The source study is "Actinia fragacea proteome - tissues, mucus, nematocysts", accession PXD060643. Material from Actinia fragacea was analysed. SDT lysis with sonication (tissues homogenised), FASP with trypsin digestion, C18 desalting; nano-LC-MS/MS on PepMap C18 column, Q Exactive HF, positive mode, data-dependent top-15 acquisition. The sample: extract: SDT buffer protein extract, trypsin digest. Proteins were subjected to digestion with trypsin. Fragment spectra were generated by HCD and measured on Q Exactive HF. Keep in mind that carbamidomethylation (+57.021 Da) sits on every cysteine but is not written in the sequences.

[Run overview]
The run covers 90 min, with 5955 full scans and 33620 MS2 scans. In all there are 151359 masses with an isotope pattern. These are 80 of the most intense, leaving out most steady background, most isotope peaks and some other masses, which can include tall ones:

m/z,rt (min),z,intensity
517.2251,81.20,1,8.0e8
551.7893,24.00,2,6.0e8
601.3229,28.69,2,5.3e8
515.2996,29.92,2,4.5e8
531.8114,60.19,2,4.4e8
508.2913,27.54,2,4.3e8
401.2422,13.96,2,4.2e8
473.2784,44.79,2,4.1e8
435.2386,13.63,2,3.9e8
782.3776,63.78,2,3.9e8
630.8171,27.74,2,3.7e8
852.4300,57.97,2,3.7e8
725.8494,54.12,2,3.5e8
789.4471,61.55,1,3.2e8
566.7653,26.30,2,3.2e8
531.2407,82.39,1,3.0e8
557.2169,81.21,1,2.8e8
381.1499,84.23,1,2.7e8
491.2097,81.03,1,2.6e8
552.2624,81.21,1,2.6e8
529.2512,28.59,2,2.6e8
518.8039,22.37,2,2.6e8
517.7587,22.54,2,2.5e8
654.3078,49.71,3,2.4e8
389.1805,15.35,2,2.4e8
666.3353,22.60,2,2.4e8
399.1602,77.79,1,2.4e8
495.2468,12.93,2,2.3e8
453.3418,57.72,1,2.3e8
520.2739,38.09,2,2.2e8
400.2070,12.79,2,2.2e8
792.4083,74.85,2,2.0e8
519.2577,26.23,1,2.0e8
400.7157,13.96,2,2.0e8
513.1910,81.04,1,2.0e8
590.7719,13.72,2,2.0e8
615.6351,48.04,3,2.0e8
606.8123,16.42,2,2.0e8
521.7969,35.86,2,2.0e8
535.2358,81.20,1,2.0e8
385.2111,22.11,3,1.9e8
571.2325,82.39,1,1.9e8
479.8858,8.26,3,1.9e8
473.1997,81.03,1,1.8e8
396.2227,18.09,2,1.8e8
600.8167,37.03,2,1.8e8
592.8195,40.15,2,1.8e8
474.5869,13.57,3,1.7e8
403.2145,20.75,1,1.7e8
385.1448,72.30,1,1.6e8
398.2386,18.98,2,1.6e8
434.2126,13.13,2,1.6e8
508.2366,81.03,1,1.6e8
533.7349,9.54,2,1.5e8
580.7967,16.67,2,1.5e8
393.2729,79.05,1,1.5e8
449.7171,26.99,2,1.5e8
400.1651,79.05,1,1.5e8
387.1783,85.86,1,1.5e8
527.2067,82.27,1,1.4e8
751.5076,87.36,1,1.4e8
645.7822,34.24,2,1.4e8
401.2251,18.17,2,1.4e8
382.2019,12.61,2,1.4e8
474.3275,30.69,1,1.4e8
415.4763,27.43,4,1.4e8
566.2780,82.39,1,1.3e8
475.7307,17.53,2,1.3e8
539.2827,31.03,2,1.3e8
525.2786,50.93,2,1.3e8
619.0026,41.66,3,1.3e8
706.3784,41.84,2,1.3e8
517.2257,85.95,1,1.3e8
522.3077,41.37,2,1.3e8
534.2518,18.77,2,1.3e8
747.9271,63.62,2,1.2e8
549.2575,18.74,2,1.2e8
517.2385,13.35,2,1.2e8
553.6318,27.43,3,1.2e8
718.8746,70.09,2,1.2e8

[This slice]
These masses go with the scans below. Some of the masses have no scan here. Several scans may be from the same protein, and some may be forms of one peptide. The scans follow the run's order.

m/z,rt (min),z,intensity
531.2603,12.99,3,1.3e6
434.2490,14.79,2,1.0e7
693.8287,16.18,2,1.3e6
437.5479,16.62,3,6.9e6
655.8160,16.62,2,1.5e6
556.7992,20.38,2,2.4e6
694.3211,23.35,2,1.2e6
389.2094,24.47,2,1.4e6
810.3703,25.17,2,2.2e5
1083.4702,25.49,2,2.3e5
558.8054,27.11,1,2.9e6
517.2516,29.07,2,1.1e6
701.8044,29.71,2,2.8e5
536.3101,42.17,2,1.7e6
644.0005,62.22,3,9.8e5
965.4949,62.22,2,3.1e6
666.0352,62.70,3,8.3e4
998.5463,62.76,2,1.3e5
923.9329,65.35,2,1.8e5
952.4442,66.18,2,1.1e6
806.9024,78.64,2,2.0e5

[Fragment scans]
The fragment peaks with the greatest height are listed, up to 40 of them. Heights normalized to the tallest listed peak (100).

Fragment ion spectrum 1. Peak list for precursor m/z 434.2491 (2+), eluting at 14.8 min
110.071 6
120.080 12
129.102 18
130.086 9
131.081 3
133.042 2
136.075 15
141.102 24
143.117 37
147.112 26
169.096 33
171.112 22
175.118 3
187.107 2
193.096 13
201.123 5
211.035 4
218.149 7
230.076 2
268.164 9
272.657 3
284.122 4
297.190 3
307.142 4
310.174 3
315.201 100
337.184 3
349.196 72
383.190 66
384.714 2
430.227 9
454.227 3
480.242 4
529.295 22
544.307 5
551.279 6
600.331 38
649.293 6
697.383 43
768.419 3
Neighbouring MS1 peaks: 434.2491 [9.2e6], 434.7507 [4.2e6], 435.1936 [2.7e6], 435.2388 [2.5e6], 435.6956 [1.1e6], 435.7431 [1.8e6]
Fragment matches: 129.102 is y1-H2O | 130.086 is y1-NH3 | 141.102 is AP-CO internal | 143.117 is a2 | 147.112 is y1 | 169.096 is AP internal | 171.112 is b2 | 201.123 is y2-NH3 | 218.149 is y2 | 268.164 is b3 | 284.122 is DPA internal | 297.190 is y3-H2O | 315.201 is y3 | 349.196 is y7 2+ | 383.190 is PAVD internal | 384.714 is y8 2+ | 430.227 is y4 | 480.242 is PAVDP internal | 529.295 is y5 | 551.279 is PAVDPA internal | 600.331 is y6 | 697.383 is y7 | 768.419 is y8
Top hit: VAPAVDPAK
Estimated probability: 99%
Source protein: Filamin-A-like (LOC116305872, A0A6P8IWE9, Actinia tenebrosa)

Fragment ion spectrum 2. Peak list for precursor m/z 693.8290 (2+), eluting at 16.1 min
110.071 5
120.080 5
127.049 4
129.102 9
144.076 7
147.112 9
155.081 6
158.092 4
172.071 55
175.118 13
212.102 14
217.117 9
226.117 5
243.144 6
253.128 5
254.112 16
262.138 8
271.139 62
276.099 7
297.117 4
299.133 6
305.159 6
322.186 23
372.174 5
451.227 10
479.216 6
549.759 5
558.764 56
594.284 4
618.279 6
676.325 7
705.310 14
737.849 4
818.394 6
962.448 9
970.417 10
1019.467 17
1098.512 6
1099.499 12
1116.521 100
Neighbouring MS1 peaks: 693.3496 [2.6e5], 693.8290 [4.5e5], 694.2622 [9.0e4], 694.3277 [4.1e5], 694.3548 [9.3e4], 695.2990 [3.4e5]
Fragment matches: 129.102 is y1-H2O | 144.076 is a2 | 147.112 is y1 | 155.081 is PG internal | 172.071 is b2 | 212.102 is PGG internal | 243.144 is a3 | 253.128 is b3-H2O | 254.112 is b3-NH3 | 262.138 is y2 | 271.139 is b3 | 299.133 is PGGS internal | 549.759 is y11-H2O 2+ | 558.764 is y11 2+ | 618.279 is y5 | 705.310 is y6 | 818.394 is y7 | 962.448 is y9 | 1019.467 is y10 | 1098.512 is y11-H2O | 1099.499 is y11-NH3 | 1116.521 is y11
Top hit: NGVPGGSLSNQNDK
Estimated probability: 99%
Source protein: Carboxypeptidase Q (LOC116289924, A0A6P8H8F7, Actinia tenebrosa)

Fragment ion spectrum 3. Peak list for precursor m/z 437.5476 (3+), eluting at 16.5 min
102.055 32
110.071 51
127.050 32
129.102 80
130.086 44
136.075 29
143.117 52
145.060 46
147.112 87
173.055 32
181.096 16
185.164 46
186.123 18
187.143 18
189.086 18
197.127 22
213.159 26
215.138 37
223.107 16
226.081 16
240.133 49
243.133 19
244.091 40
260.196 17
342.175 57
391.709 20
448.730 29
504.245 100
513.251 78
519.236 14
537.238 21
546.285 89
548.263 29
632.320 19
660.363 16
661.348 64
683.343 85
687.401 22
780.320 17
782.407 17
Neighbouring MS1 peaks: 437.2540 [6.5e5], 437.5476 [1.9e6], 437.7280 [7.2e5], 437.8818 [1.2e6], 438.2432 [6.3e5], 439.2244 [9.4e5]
Fragment matches: 102.055 is E immonium | 110.071 is H immonium | 129.102 is y1-H2O | 130.086 is y1-NH3 | 145.060 is a2 | 147.112 is y1 | 173.055 is b2 | 215.138 is LE-CO internal | 226.081 is EN-H2O internal | 243.133 is LE internal | 244.091 is EN internal | 342.175 is y6 2+ | 391.709 is y7 2+ | 448.730 is y8 2+ | 504.245 is y9-H2O 2+ | 513.251 is y9 2+ | 546.285 is y5 | 683.343 is y6 | 782.407 is y7
Top hit: DGLENVHGENVK
Estimated probability: 99%
Source protein: Carboxypeptidase Q (LOC116289924, A0A6P8H8F7, Actinia tenebrosa)

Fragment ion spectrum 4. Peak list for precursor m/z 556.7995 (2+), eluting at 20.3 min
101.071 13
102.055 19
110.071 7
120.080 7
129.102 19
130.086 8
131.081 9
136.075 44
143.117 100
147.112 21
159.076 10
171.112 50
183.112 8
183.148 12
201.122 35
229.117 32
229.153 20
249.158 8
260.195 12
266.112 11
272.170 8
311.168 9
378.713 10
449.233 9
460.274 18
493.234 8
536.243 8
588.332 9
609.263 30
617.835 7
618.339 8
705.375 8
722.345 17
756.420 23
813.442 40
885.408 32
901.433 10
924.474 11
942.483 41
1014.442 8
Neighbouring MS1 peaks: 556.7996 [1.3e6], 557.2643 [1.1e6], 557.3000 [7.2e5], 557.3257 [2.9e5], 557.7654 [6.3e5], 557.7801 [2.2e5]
Fragment matches: 101.071 is Q immonium | 102.055 is E immonium | 129.102 is y1-H2O | 130.086 is y1-NH3 | 143.117 is a2 | 147.112 is y1 | 171.112 is b2 | 201.122 is VE-CO internal | 229.117 is VE internal | 260.195 is y2 | 378.713 is y7 2+ | 460.274 is y4 | 588.332 is y5 | 756.420 is y7 | 813.442 is y8 | 924.474 is y9-H2O | 942.483 is y9
Top hit: AVEGPAQAEIK
Estimated probability: 99%
Source protein: Filamin-A-like (LOC116305872, A0A6P8IWE9, Actinia tenebrosa)

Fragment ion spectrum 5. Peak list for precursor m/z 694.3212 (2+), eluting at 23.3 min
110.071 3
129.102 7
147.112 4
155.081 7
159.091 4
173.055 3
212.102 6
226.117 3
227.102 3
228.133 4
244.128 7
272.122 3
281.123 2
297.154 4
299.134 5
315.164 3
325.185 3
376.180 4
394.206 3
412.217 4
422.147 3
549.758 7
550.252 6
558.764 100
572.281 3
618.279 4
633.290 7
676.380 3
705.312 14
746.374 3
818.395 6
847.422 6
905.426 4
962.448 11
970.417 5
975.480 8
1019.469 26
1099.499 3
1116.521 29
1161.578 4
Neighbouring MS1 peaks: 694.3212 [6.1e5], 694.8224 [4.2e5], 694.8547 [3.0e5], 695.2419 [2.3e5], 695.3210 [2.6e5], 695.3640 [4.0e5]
Compared with scan 2, this peptide measures about 0.98 Da heavier. The peaks in common include scan 2's y1, y5, y6, y7, y9, y10, y11 and y11 2+. Shifted by that mass: scan 2's b2 to 173.055, b3 to 272.122.
Fragment matches: 129.102 is y1-H2O | 147.112 is y1 | 155.081 is PG internal | 173.055 is b2 | 212.102 is PGG internal | 244.128 is a3 | 272.122 is b3 | 297.154 is LSN-H2O internal | 299.134 is PGGS internal | 315.164 is LSN internal | 376.180 is y3 | 412.217 is PGGSL internal | 549.758 is y11-H2O 2+ | 550.252 is y11-NH3 2+ | 558.764 is y11 2+ | 618.279 is y5 | 705.312 is y6 | 818.395 is y7 | 905.426 is y8 | 962.448 is y9 | 1019.469 is y10 | 1099.499 is y11-NH3 | 1116.521 is y11
Top hit: N[+0.9840]GVPGGSLSNQNDK
Estimated probability: 98%
Source protein: Carboxypeptidase Q (LOC116289924, A0A6P8H8F7, Actinia tenebrosa)

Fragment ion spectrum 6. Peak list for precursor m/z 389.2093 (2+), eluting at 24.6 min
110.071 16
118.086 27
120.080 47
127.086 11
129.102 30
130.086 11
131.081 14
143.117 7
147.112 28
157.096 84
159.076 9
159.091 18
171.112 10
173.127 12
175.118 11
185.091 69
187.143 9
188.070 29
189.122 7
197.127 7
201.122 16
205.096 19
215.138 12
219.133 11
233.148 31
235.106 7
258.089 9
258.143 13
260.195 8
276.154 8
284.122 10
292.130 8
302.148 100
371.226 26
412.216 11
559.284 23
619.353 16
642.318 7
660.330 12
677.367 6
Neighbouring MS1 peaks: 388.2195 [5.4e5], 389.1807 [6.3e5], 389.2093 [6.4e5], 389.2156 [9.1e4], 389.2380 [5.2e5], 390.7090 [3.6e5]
Fragment matches: 118.086 is y1 | 120.080 is F immonium | 201.122 is y2-H2O | 219.133 is y2 | 412.216 is b4 | 559.284 is b5 | 642.318 is b6-H2O | 660.330 is b6
Top hit: KPADFTV
Estimated probability: 85%
Source protein: Filamin-A-like (LOC116305872, A0A6P8IWE9, Actinia tenebrosa)

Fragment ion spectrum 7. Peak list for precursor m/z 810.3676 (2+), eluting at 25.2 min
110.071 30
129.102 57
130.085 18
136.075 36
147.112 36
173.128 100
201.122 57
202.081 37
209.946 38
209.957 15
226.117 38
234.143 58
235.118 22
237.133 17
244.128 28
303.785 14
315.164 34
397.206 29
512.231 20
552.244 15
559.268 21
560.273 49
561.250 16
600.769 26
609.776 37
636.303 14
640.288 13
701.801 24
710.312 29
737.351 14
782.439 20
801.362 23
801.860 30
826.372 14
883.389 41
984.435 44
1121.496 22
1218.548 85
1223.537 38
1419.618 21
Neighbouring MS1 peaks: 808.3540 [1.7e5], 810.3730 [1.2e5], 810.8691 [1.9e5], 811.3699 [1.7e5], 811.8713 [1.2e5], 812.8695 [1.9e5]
Fragment matches: 110.071 is H immonium | 129.102 is y1-H2O | 130.085 is y1-NH3 | 136.075 is Y immonium | 147.112 is y1 | 173.128 is a2 | 201.122 is b2 | 202.081 is NS internal | 234.143 is y2 | 235.118 is PH internal | 315.164 is b3 | 397.206 is y3 | 512.231 is y4 | 552.244 is y9-H2O 2+ | 561.250 is y9 2+ | 600.769 is y10-H2O 2+ | 609.776 is y10 2+ | 636.303 is b6 | 640.288 is y5 | 701.801 is y12-NH3 2+ | 710.312 is y12 2+ | 737.351 is b7 | 801.362 is precursor-H2O 2+ | 801.860 is precursor-NH3 2+ | 826.372 is y6 | 883.389 is y7 | 984.435 is y8 | 1121.496 is y9 | 1218.548 is y10 | 1223.537 is b11 | 1419.618 is y12
Top hit: SINSPHTGWQDYSK
Estimated probability: 90%
Source protein: Carboxypeptidase Q (LOC116289924, A0A6P8H8F7, Actinia tenebrosa)

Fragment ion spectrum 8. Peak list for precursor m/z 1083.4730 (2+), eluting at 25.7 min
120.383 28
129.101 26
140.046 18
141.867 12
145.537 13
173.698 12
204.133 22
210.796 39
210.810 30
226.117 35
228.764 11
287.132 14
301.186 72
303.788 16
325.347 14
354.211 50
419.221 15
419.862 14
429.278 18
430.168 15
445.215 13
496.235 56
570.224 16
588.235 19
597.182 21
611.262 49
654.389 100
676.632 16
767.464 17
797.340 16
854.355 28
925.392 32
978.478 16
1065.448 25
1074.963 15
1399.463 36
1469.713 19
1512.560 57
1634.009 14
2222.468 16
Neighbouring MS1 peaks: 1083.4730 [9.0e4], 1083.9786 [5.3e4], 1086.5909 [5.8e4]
Fragment matches: 129.101 is y1-H2O | 204.133 is y2 | 301.186 is y3 | 354.211 is PQK internal | 429.278 is y4 | 597.182 is b5 | 654.389 is y6 | 767.464 is y7 | 1074.963 is precursor-NH3 2+ | 1399.463 is b11 | 1512.560 is b12
Top hit: DNDDHTYSCQYLPQKPGK
Estimated probability: 90%
Source protein: Filamin-A-like (LOC116305872, A0A6P8IWE9, Actinia tenebrosa)

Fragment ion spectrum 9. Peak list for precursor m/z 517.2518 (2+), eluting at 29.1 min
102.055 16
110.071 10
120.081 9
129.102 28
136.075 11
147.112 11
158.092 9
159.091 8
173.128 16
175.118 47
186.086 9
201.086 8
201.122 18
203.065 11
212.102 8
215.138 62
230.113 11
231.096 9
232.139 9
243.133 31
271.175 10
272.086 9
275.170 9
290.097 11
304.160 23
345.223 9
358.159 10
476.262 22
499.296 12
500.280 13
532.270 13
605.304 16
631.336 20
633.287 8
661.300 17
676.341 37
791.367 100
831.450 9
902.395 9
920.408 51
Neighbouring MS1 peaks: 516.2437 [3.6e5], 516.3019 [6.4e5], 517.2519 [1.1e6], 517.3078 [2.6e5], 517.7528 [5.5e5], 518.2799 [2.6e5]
Fragment matches: 102.055 is E immonium | 158.092 is y1-NH3 | 175.118 is y1 | 201.086 is AE internal | 215.138 is a2 | 232.139 is y2 | 243.133 is b2 | 345.223 is y3 | 358.159 is b3 | 476.262 is y4 | 605.304 is y5 | 676.341 is y6 | 791.367 is y7 | 902.395 is y8-H2O | 920.408 is y8
Top hit: IEDAEMLGR
Estimated probability: 99%
Source protein: Carboxypeptidase Q (LOC116289924, A0A6P8H8F7, Actinia tenebrosa)

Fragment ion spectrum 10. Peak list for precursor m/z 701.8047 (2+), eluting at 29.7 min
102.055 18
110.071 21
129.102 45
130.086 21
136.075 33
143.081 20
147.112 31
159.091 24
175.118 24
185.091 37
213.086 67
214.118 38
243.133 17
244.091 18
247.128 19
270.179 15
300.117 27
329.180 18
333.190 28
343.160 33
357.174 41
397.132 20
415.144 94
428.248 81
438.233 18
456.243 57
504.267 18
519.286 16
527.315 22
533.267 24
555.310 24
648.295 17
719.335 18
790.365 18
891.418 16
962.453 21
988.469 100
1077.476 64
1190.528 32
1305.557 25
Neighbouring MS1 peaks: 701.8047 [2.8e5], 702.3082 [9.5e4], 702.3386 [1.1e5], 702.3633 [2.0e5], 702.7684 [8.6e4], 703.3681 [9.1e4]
Fragment matches: 102.055 is E immonium | 129.102 is y1-H2O | 130.086 is y1-NH3 | 143.081 is AA internal | 147.112 is y1 | 159.091 is W immonium | 185.091 is a2 | 213.086 is b2 | 300.117 is b3 | 333.190 is y2 | 397.132 is b4-H2O | 415.144 is b4 | 533.267 is y4 | 648.295 is y5 | 719.335 is y6 | 790.365 is y7 | 891.418 is y8 | 988.469 is y9 | 1190.528 is y11 | 1305.557 is y12
Top hit: PDSDPTAADAEWK
Estimated probability: 99%
Source protein: Filamin-A-like (LOC116305872, A0A6P8IWE9, Actinia tenebrosa)

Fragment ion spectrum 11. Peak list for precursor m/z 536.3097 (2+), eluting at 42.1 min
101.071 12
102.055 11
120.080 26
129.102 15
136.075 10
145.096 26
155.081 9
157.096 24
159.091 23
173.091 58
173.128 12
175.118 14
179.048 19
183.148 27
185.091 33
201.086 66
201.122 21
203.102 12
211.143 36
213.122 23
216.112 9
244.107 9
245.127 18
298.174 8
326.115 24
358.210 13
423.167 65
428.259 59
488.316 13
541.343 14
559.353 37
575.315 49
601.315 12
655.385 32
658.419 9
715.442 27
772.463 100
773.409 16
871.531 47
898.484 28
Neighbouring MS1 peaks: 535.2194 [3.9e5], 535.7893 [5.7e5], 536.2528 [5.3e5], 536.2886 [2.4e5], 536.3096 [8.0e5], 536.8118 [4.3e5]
Fragment matches: 102.055 is E immonium | 173.091 is a2 | 175.118 is y1 | 201.086 is b2 | 488.316 is y4 | 541.343 is y5-H2O | 559.353 is y5 | 658.419 is y6 | 715.442 is y7 | 772.463 is y8 | 871.531 is y9
Top hit: AEVGGVASLIR
Estimated probability: 99%
Source protein: Carboxypeptidase Q (LOC116289924, A0A6P8H8F7, Actinia tenebrosa)

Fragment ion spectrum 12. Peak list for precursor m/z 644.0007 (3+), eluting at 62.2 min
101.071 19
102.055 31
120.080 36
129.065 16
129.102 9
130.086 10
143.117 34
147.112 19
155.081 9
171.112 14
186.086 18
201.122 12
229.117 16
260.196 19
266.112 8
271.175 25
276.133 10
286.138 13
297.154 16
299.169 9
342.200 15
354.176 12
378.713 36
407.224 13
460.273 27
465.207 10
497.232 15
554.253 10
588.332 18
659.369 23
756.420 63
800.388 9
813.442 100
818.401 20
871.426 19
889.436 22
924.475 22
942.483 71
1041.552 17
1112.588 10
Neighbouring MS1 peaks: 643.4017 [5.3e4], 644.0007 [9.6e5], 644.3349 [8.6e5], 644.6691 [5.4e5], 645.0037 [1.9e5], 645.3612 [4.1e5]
Against scan 4, this peptide measures about 817.40 Da heavier. Recurring here: scan 4's y1, y2, y4, y5, y7, y7 2+, y8 and y9.
Fragment matches: 101.071 is a2 | 102.055 is E immonium | 120.080 is F immonium | 129.065 is b2 | 129.102 is y1-H2O | 130.086 is y1-NH3 | 143.117 is GI-CO internal | 147.112 is y1 | 155.081 is GP internal | 171.112 is GI internal | 186.086 is b3 | 201.122 is SL internal | 229.117 is ID internal | 260.196 is y2 | 271.175 is a4 | 276.133 is GFA internal | 286.138 is GID internal | 297.154 is PAQ internal | 299.169 is b4 | 354.176 is GPAQ internal | 378.713 is y7 2+ | 407.224 is y8 2+ | 460.273 is y4 | 497.232 is PAQAE internal | 588.332 is y5 | 659.369 is y6 | 756.420 is y7 | 800.388 is b9-H2O | 813.442 is y8 | 818.401 is b9 | 871.426 is b10-H2O | 889.436 is b10 | 924.475 is y9-H2O | 942.483 is y9 | 1041.552 is y10 | 1112.588 is y11
Top hit: GAGIDSLGFAVEGPAQAEIK
Estimated probability: 99%
Source protein: Filamin-A-like (LOC116305872, A0A6P8IWE9, Actinia tenebrosa)

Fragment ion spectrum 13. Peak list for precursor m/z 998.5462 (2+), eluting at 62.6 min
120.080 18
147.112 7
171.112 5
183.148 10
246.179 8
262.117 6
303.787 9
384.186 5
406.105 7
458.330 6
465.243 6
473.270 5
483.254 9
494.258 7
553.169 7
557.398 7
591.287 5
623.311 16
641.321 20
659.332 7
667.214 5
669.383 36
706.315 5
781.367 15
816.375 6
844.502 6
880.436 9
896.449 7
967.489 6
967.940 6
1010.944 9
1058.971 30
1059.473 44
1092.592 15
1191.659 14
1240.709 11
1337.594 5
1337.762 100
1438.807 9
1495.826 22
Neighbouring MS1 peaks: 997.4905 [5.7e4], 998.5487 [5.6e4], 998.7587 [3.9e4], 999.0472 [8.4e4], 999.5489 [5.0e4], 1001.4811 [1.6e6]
Fragment matches: 147.112 is y1 | 171.112 is b2 | 246.179 is y2 | 384.186 is b5-H2O | 458.330 is y4 | 483.254 is b6-H2O | 494.258 is PPEGI internal | 557.398 is y5 | 641.321 is b8-H2O | 659.332 is b8 | 669.383 is y13 2+ | 844.502 is y8 | 1240.709 is y12 | 1337.762 is y13 | 1438.807 is y14 | 1495.826 is y15
Top hit: GLGSSVGTPPEGITADVLVVK
Estimated probability: 99%
Source protein: Carboxypeptidase Q (LOC116289924, A0A6P8H8F7, Actinia tenebrosa)

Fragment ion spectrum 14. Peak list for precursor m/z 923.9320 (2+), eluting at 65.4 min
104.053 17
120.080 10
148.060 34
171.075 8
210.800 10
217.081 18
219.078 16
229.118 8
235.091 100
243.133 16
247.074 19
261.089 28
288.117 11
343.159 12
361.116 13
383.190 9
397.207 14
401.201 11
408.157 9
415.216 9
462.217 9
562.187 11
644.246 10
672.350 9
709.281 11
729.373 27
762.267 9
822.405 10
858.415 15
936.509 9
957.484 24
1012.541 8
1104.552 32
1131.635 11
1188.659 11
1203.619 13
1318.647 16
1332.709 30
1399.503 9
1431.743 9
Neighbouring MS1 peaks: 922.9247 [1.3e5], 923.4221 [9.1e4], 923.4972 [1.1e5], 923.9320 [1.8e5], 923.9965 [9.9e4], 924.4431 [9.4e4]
Fragment matches: 120.080 is F immonium | 383.190 is VEGP internal | 397.207 is EGPL internal | 462.217 is y4 | 644.246 is b7 | 672.350 is y6 | 729.373 is y7 | 858.415 is y8 | 957.484 is y9 | 1104.552 is y10 | 1203.619 is y11 | 1318.647 is y12
Top hit: AGDGDLDVFVEGPLGEEK
Estimated probability: 99%
Source protein: Filamin-A-like (LOC116305872, A0A6P8IWE9, Actinia tenebrosa)

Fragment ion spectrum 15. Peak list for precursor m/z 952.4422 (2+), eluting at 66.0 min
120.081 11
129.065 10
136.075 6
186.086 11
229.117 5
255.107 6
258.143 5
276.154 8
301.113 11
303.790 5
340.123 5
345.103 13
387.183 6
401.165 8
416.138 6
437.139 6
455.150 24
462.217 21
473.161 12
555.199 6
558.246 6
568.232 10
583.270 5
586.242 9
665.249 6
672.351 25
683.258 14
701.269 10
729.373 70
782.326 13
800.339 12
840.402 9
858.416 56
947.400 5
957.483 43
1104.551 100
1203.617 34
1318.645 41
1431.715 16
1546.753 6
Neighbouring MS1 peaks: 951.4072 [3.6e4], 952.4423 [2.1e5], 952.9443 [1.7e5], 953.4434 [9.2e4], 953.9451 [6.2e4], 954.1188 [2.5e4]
Relative to scan 14, the neutral mass is about 57.02 Da heavier. Shared peaks include that scan's y4, y6, y7, y8, y9, y10, y11 and y12. Shifted by that mass: that scan's b7 to 701.269 (b8 here).
Fragment matches: 120.081 is F immonium | 129.065 is b2 | 186.086 is b3 | 229.117 is DL internal | 258.143 is y2-H2O | 276.154 is y2 | 301.113 is b4 | 340.123 is b5-H2O | 345.103 is GDGD internal | 387.183 is y3-H2O | 401.165 is DGDL internal | 455.150 is b6-H2O | 462.217 is y4 | 473.161 is b6 | 558.246 is a7 | 568.232 is b7-H2O | 586.242 is b7 | 672.351 is y6 | 683.258 is b8-H2O | 701.269 is b8 | 729.373 is y7 | 782.326 is b9-H2O | 800.339 is b9 | 840.402 is y8-H2O | 858.416 is y8 | 947.400 is b10 | 957.483 is y9 | 1104.551 is y10 | 1203.617 is y11 | 1318.645 is y12 | 1431.715 is y13 | 1546.753 is y14
Top hit: GAGDGDLDVFVEGPLGEEK
Estimated probability: 99%
Source protein: Filamin-A-like (LOC116305872, A0A6P8IWE9, Actinia tenebrosa)

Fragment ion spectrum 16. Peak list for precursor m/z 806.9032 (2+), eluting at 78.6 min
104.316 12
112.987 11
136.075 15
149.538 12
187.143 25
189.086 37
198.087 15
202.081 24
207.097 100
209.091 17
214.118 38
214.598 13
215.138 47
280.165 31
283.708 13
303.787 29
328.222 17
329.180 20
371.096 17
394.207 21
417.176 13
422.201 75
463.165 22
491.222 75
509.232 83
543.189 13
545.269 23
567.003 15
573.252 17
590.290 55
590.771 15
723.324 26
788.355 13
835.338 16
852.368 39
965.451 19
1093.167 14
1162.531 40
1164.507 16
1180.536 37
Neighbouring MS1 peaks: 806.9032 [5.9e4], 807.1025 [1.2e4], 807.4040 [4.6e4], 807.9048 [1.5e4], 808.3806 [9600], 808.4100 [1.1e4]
Fragment matches: 187.143 is TL-CO internal | 189.086 is y2-H2O | 202.081 is NS internal | 207.097 is y2 | 209.091 is b2 | 214.118 is VN internal | 215.138 is TL internal | 280.165 is a3 | 328.222 is TLL internal | 329.180 is LNT internal | 394.207 is a4 | 422.201 is b4 | 491.222 is b5-H2O | 509.232 is b5 | 590.290 is b6-H2O | 723.324 is b7 | 835.338 is b8-NH3 | 852.368 is b8 | 965.451 is b9 | 1162.531 is b11-H2O | 1180.536 is b11
Top hit: [-17.0265]-QPVNSVDELNTLLTS
Estimated probability: 99%
Source protein: Spermatogenesis-associated protein 20-like (LOC116302051, A0A6P8IKZ6, Actinia tenebrosa)

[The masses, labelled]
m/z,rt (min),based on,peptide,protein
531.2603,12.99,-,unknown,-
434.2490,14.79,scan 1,VAPAVDPAK,Filamin-A-like (A0A6P8IWE9)
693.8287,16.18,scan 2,NGVPGGSLSNQNDK,Carboxypeptidase Q (A0A6P8H8F7)
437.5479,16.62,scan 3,DGLENVHGENVK,Carboxypeptidase Q (A0A6P8H8F7)
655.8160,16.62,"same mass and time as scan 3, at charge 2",DGLENVHGENVK,Carboxypeptidase Q (A0A6P8H8F7)
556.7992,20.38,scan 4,AVEGPAQAEIK,Filamin-A-like (A0A6P8IWE9)
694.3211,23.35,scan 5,N[+0.9840]GVPGGSLSNQNDK,Carboxypeptidase Q (A0A6P8H8F7)
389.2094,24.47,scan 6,KPADFTV,Filamin-A-like (A0A6P8IWE9)
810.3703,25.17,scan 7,SINSPHTGWQDYSK,Carboxypeptidase Q (A0A6P8H8F7)
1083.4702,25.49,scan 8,DNDDHTYSCQYLPQKPGK,Filamin-A-like (A0A6P8IWE9)
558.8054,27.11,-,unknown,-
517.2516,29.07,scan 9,IEDAEMLGR,Carboxypeptidase Q (A0A6P8H8F7)
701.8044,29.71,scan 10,PDSDPTAADAEWK,Filamin-A-like (A0A6P8IWE9)
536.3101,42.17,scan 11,AEVGGVASLIR,Carboxypeptidase Q (A0A6P8H8F7)
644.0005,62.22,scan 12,GAGIDSLGFAVEGPAQAEIK,Filamin-A-like (A0A6P8IWE9)
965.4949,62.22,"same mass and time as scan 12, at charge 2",GAGIDSLGFAVEGPAQAEIK,Filamin-A-like (A0A6P8IWE9)
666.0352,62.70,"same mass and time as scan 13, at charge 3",GLGSSVGTPPEGITADVLVVK,Carboxypeptidase Q (A0A6P8H8F7)
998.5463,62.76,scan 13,GLGSSVGTPPEGITADVLVVK,Carboxypeptidase Q (A0A6P8H8F7)
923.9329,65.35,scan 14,AGDGDLDVFVEGPLGEEK,Filamin-A-like (A0A6P8IWE9)
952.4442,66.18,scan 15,GAGDGDLDVFVEGPLGEEK,Filamin-A-like (A0A6P8IWE9)
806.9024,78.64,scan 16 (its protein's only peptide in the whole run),[-17.0265]-QPVNSVDELNTLLTS,Spermatogenesis-associated protein 20-like (A0A6P8IKZ6) (rests on one peptide)

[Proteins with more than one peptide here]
- Scans 1, 4, 6, 8, 10, 12, 14 and 15: 8 peptides of Filamin-A-like (LOC116305872, A0A6P8IWE9, Actinia tenebrosa). These scans cover residues 12-24, 285-291, 319-336, 493-511, 554-562 and 587-606 of its 2923 residues.
- Scans 2, 3, 5, 7, 9, 11 and 13: 6 peptides of Carboxypeptidase Q (LOC116289924, A0A6P8H8F7, Actinia tenebrosa). These scans cover residues 103-114, 139-159, 200-210, 216-229, 241-249 and 420-433 of its 476 residues.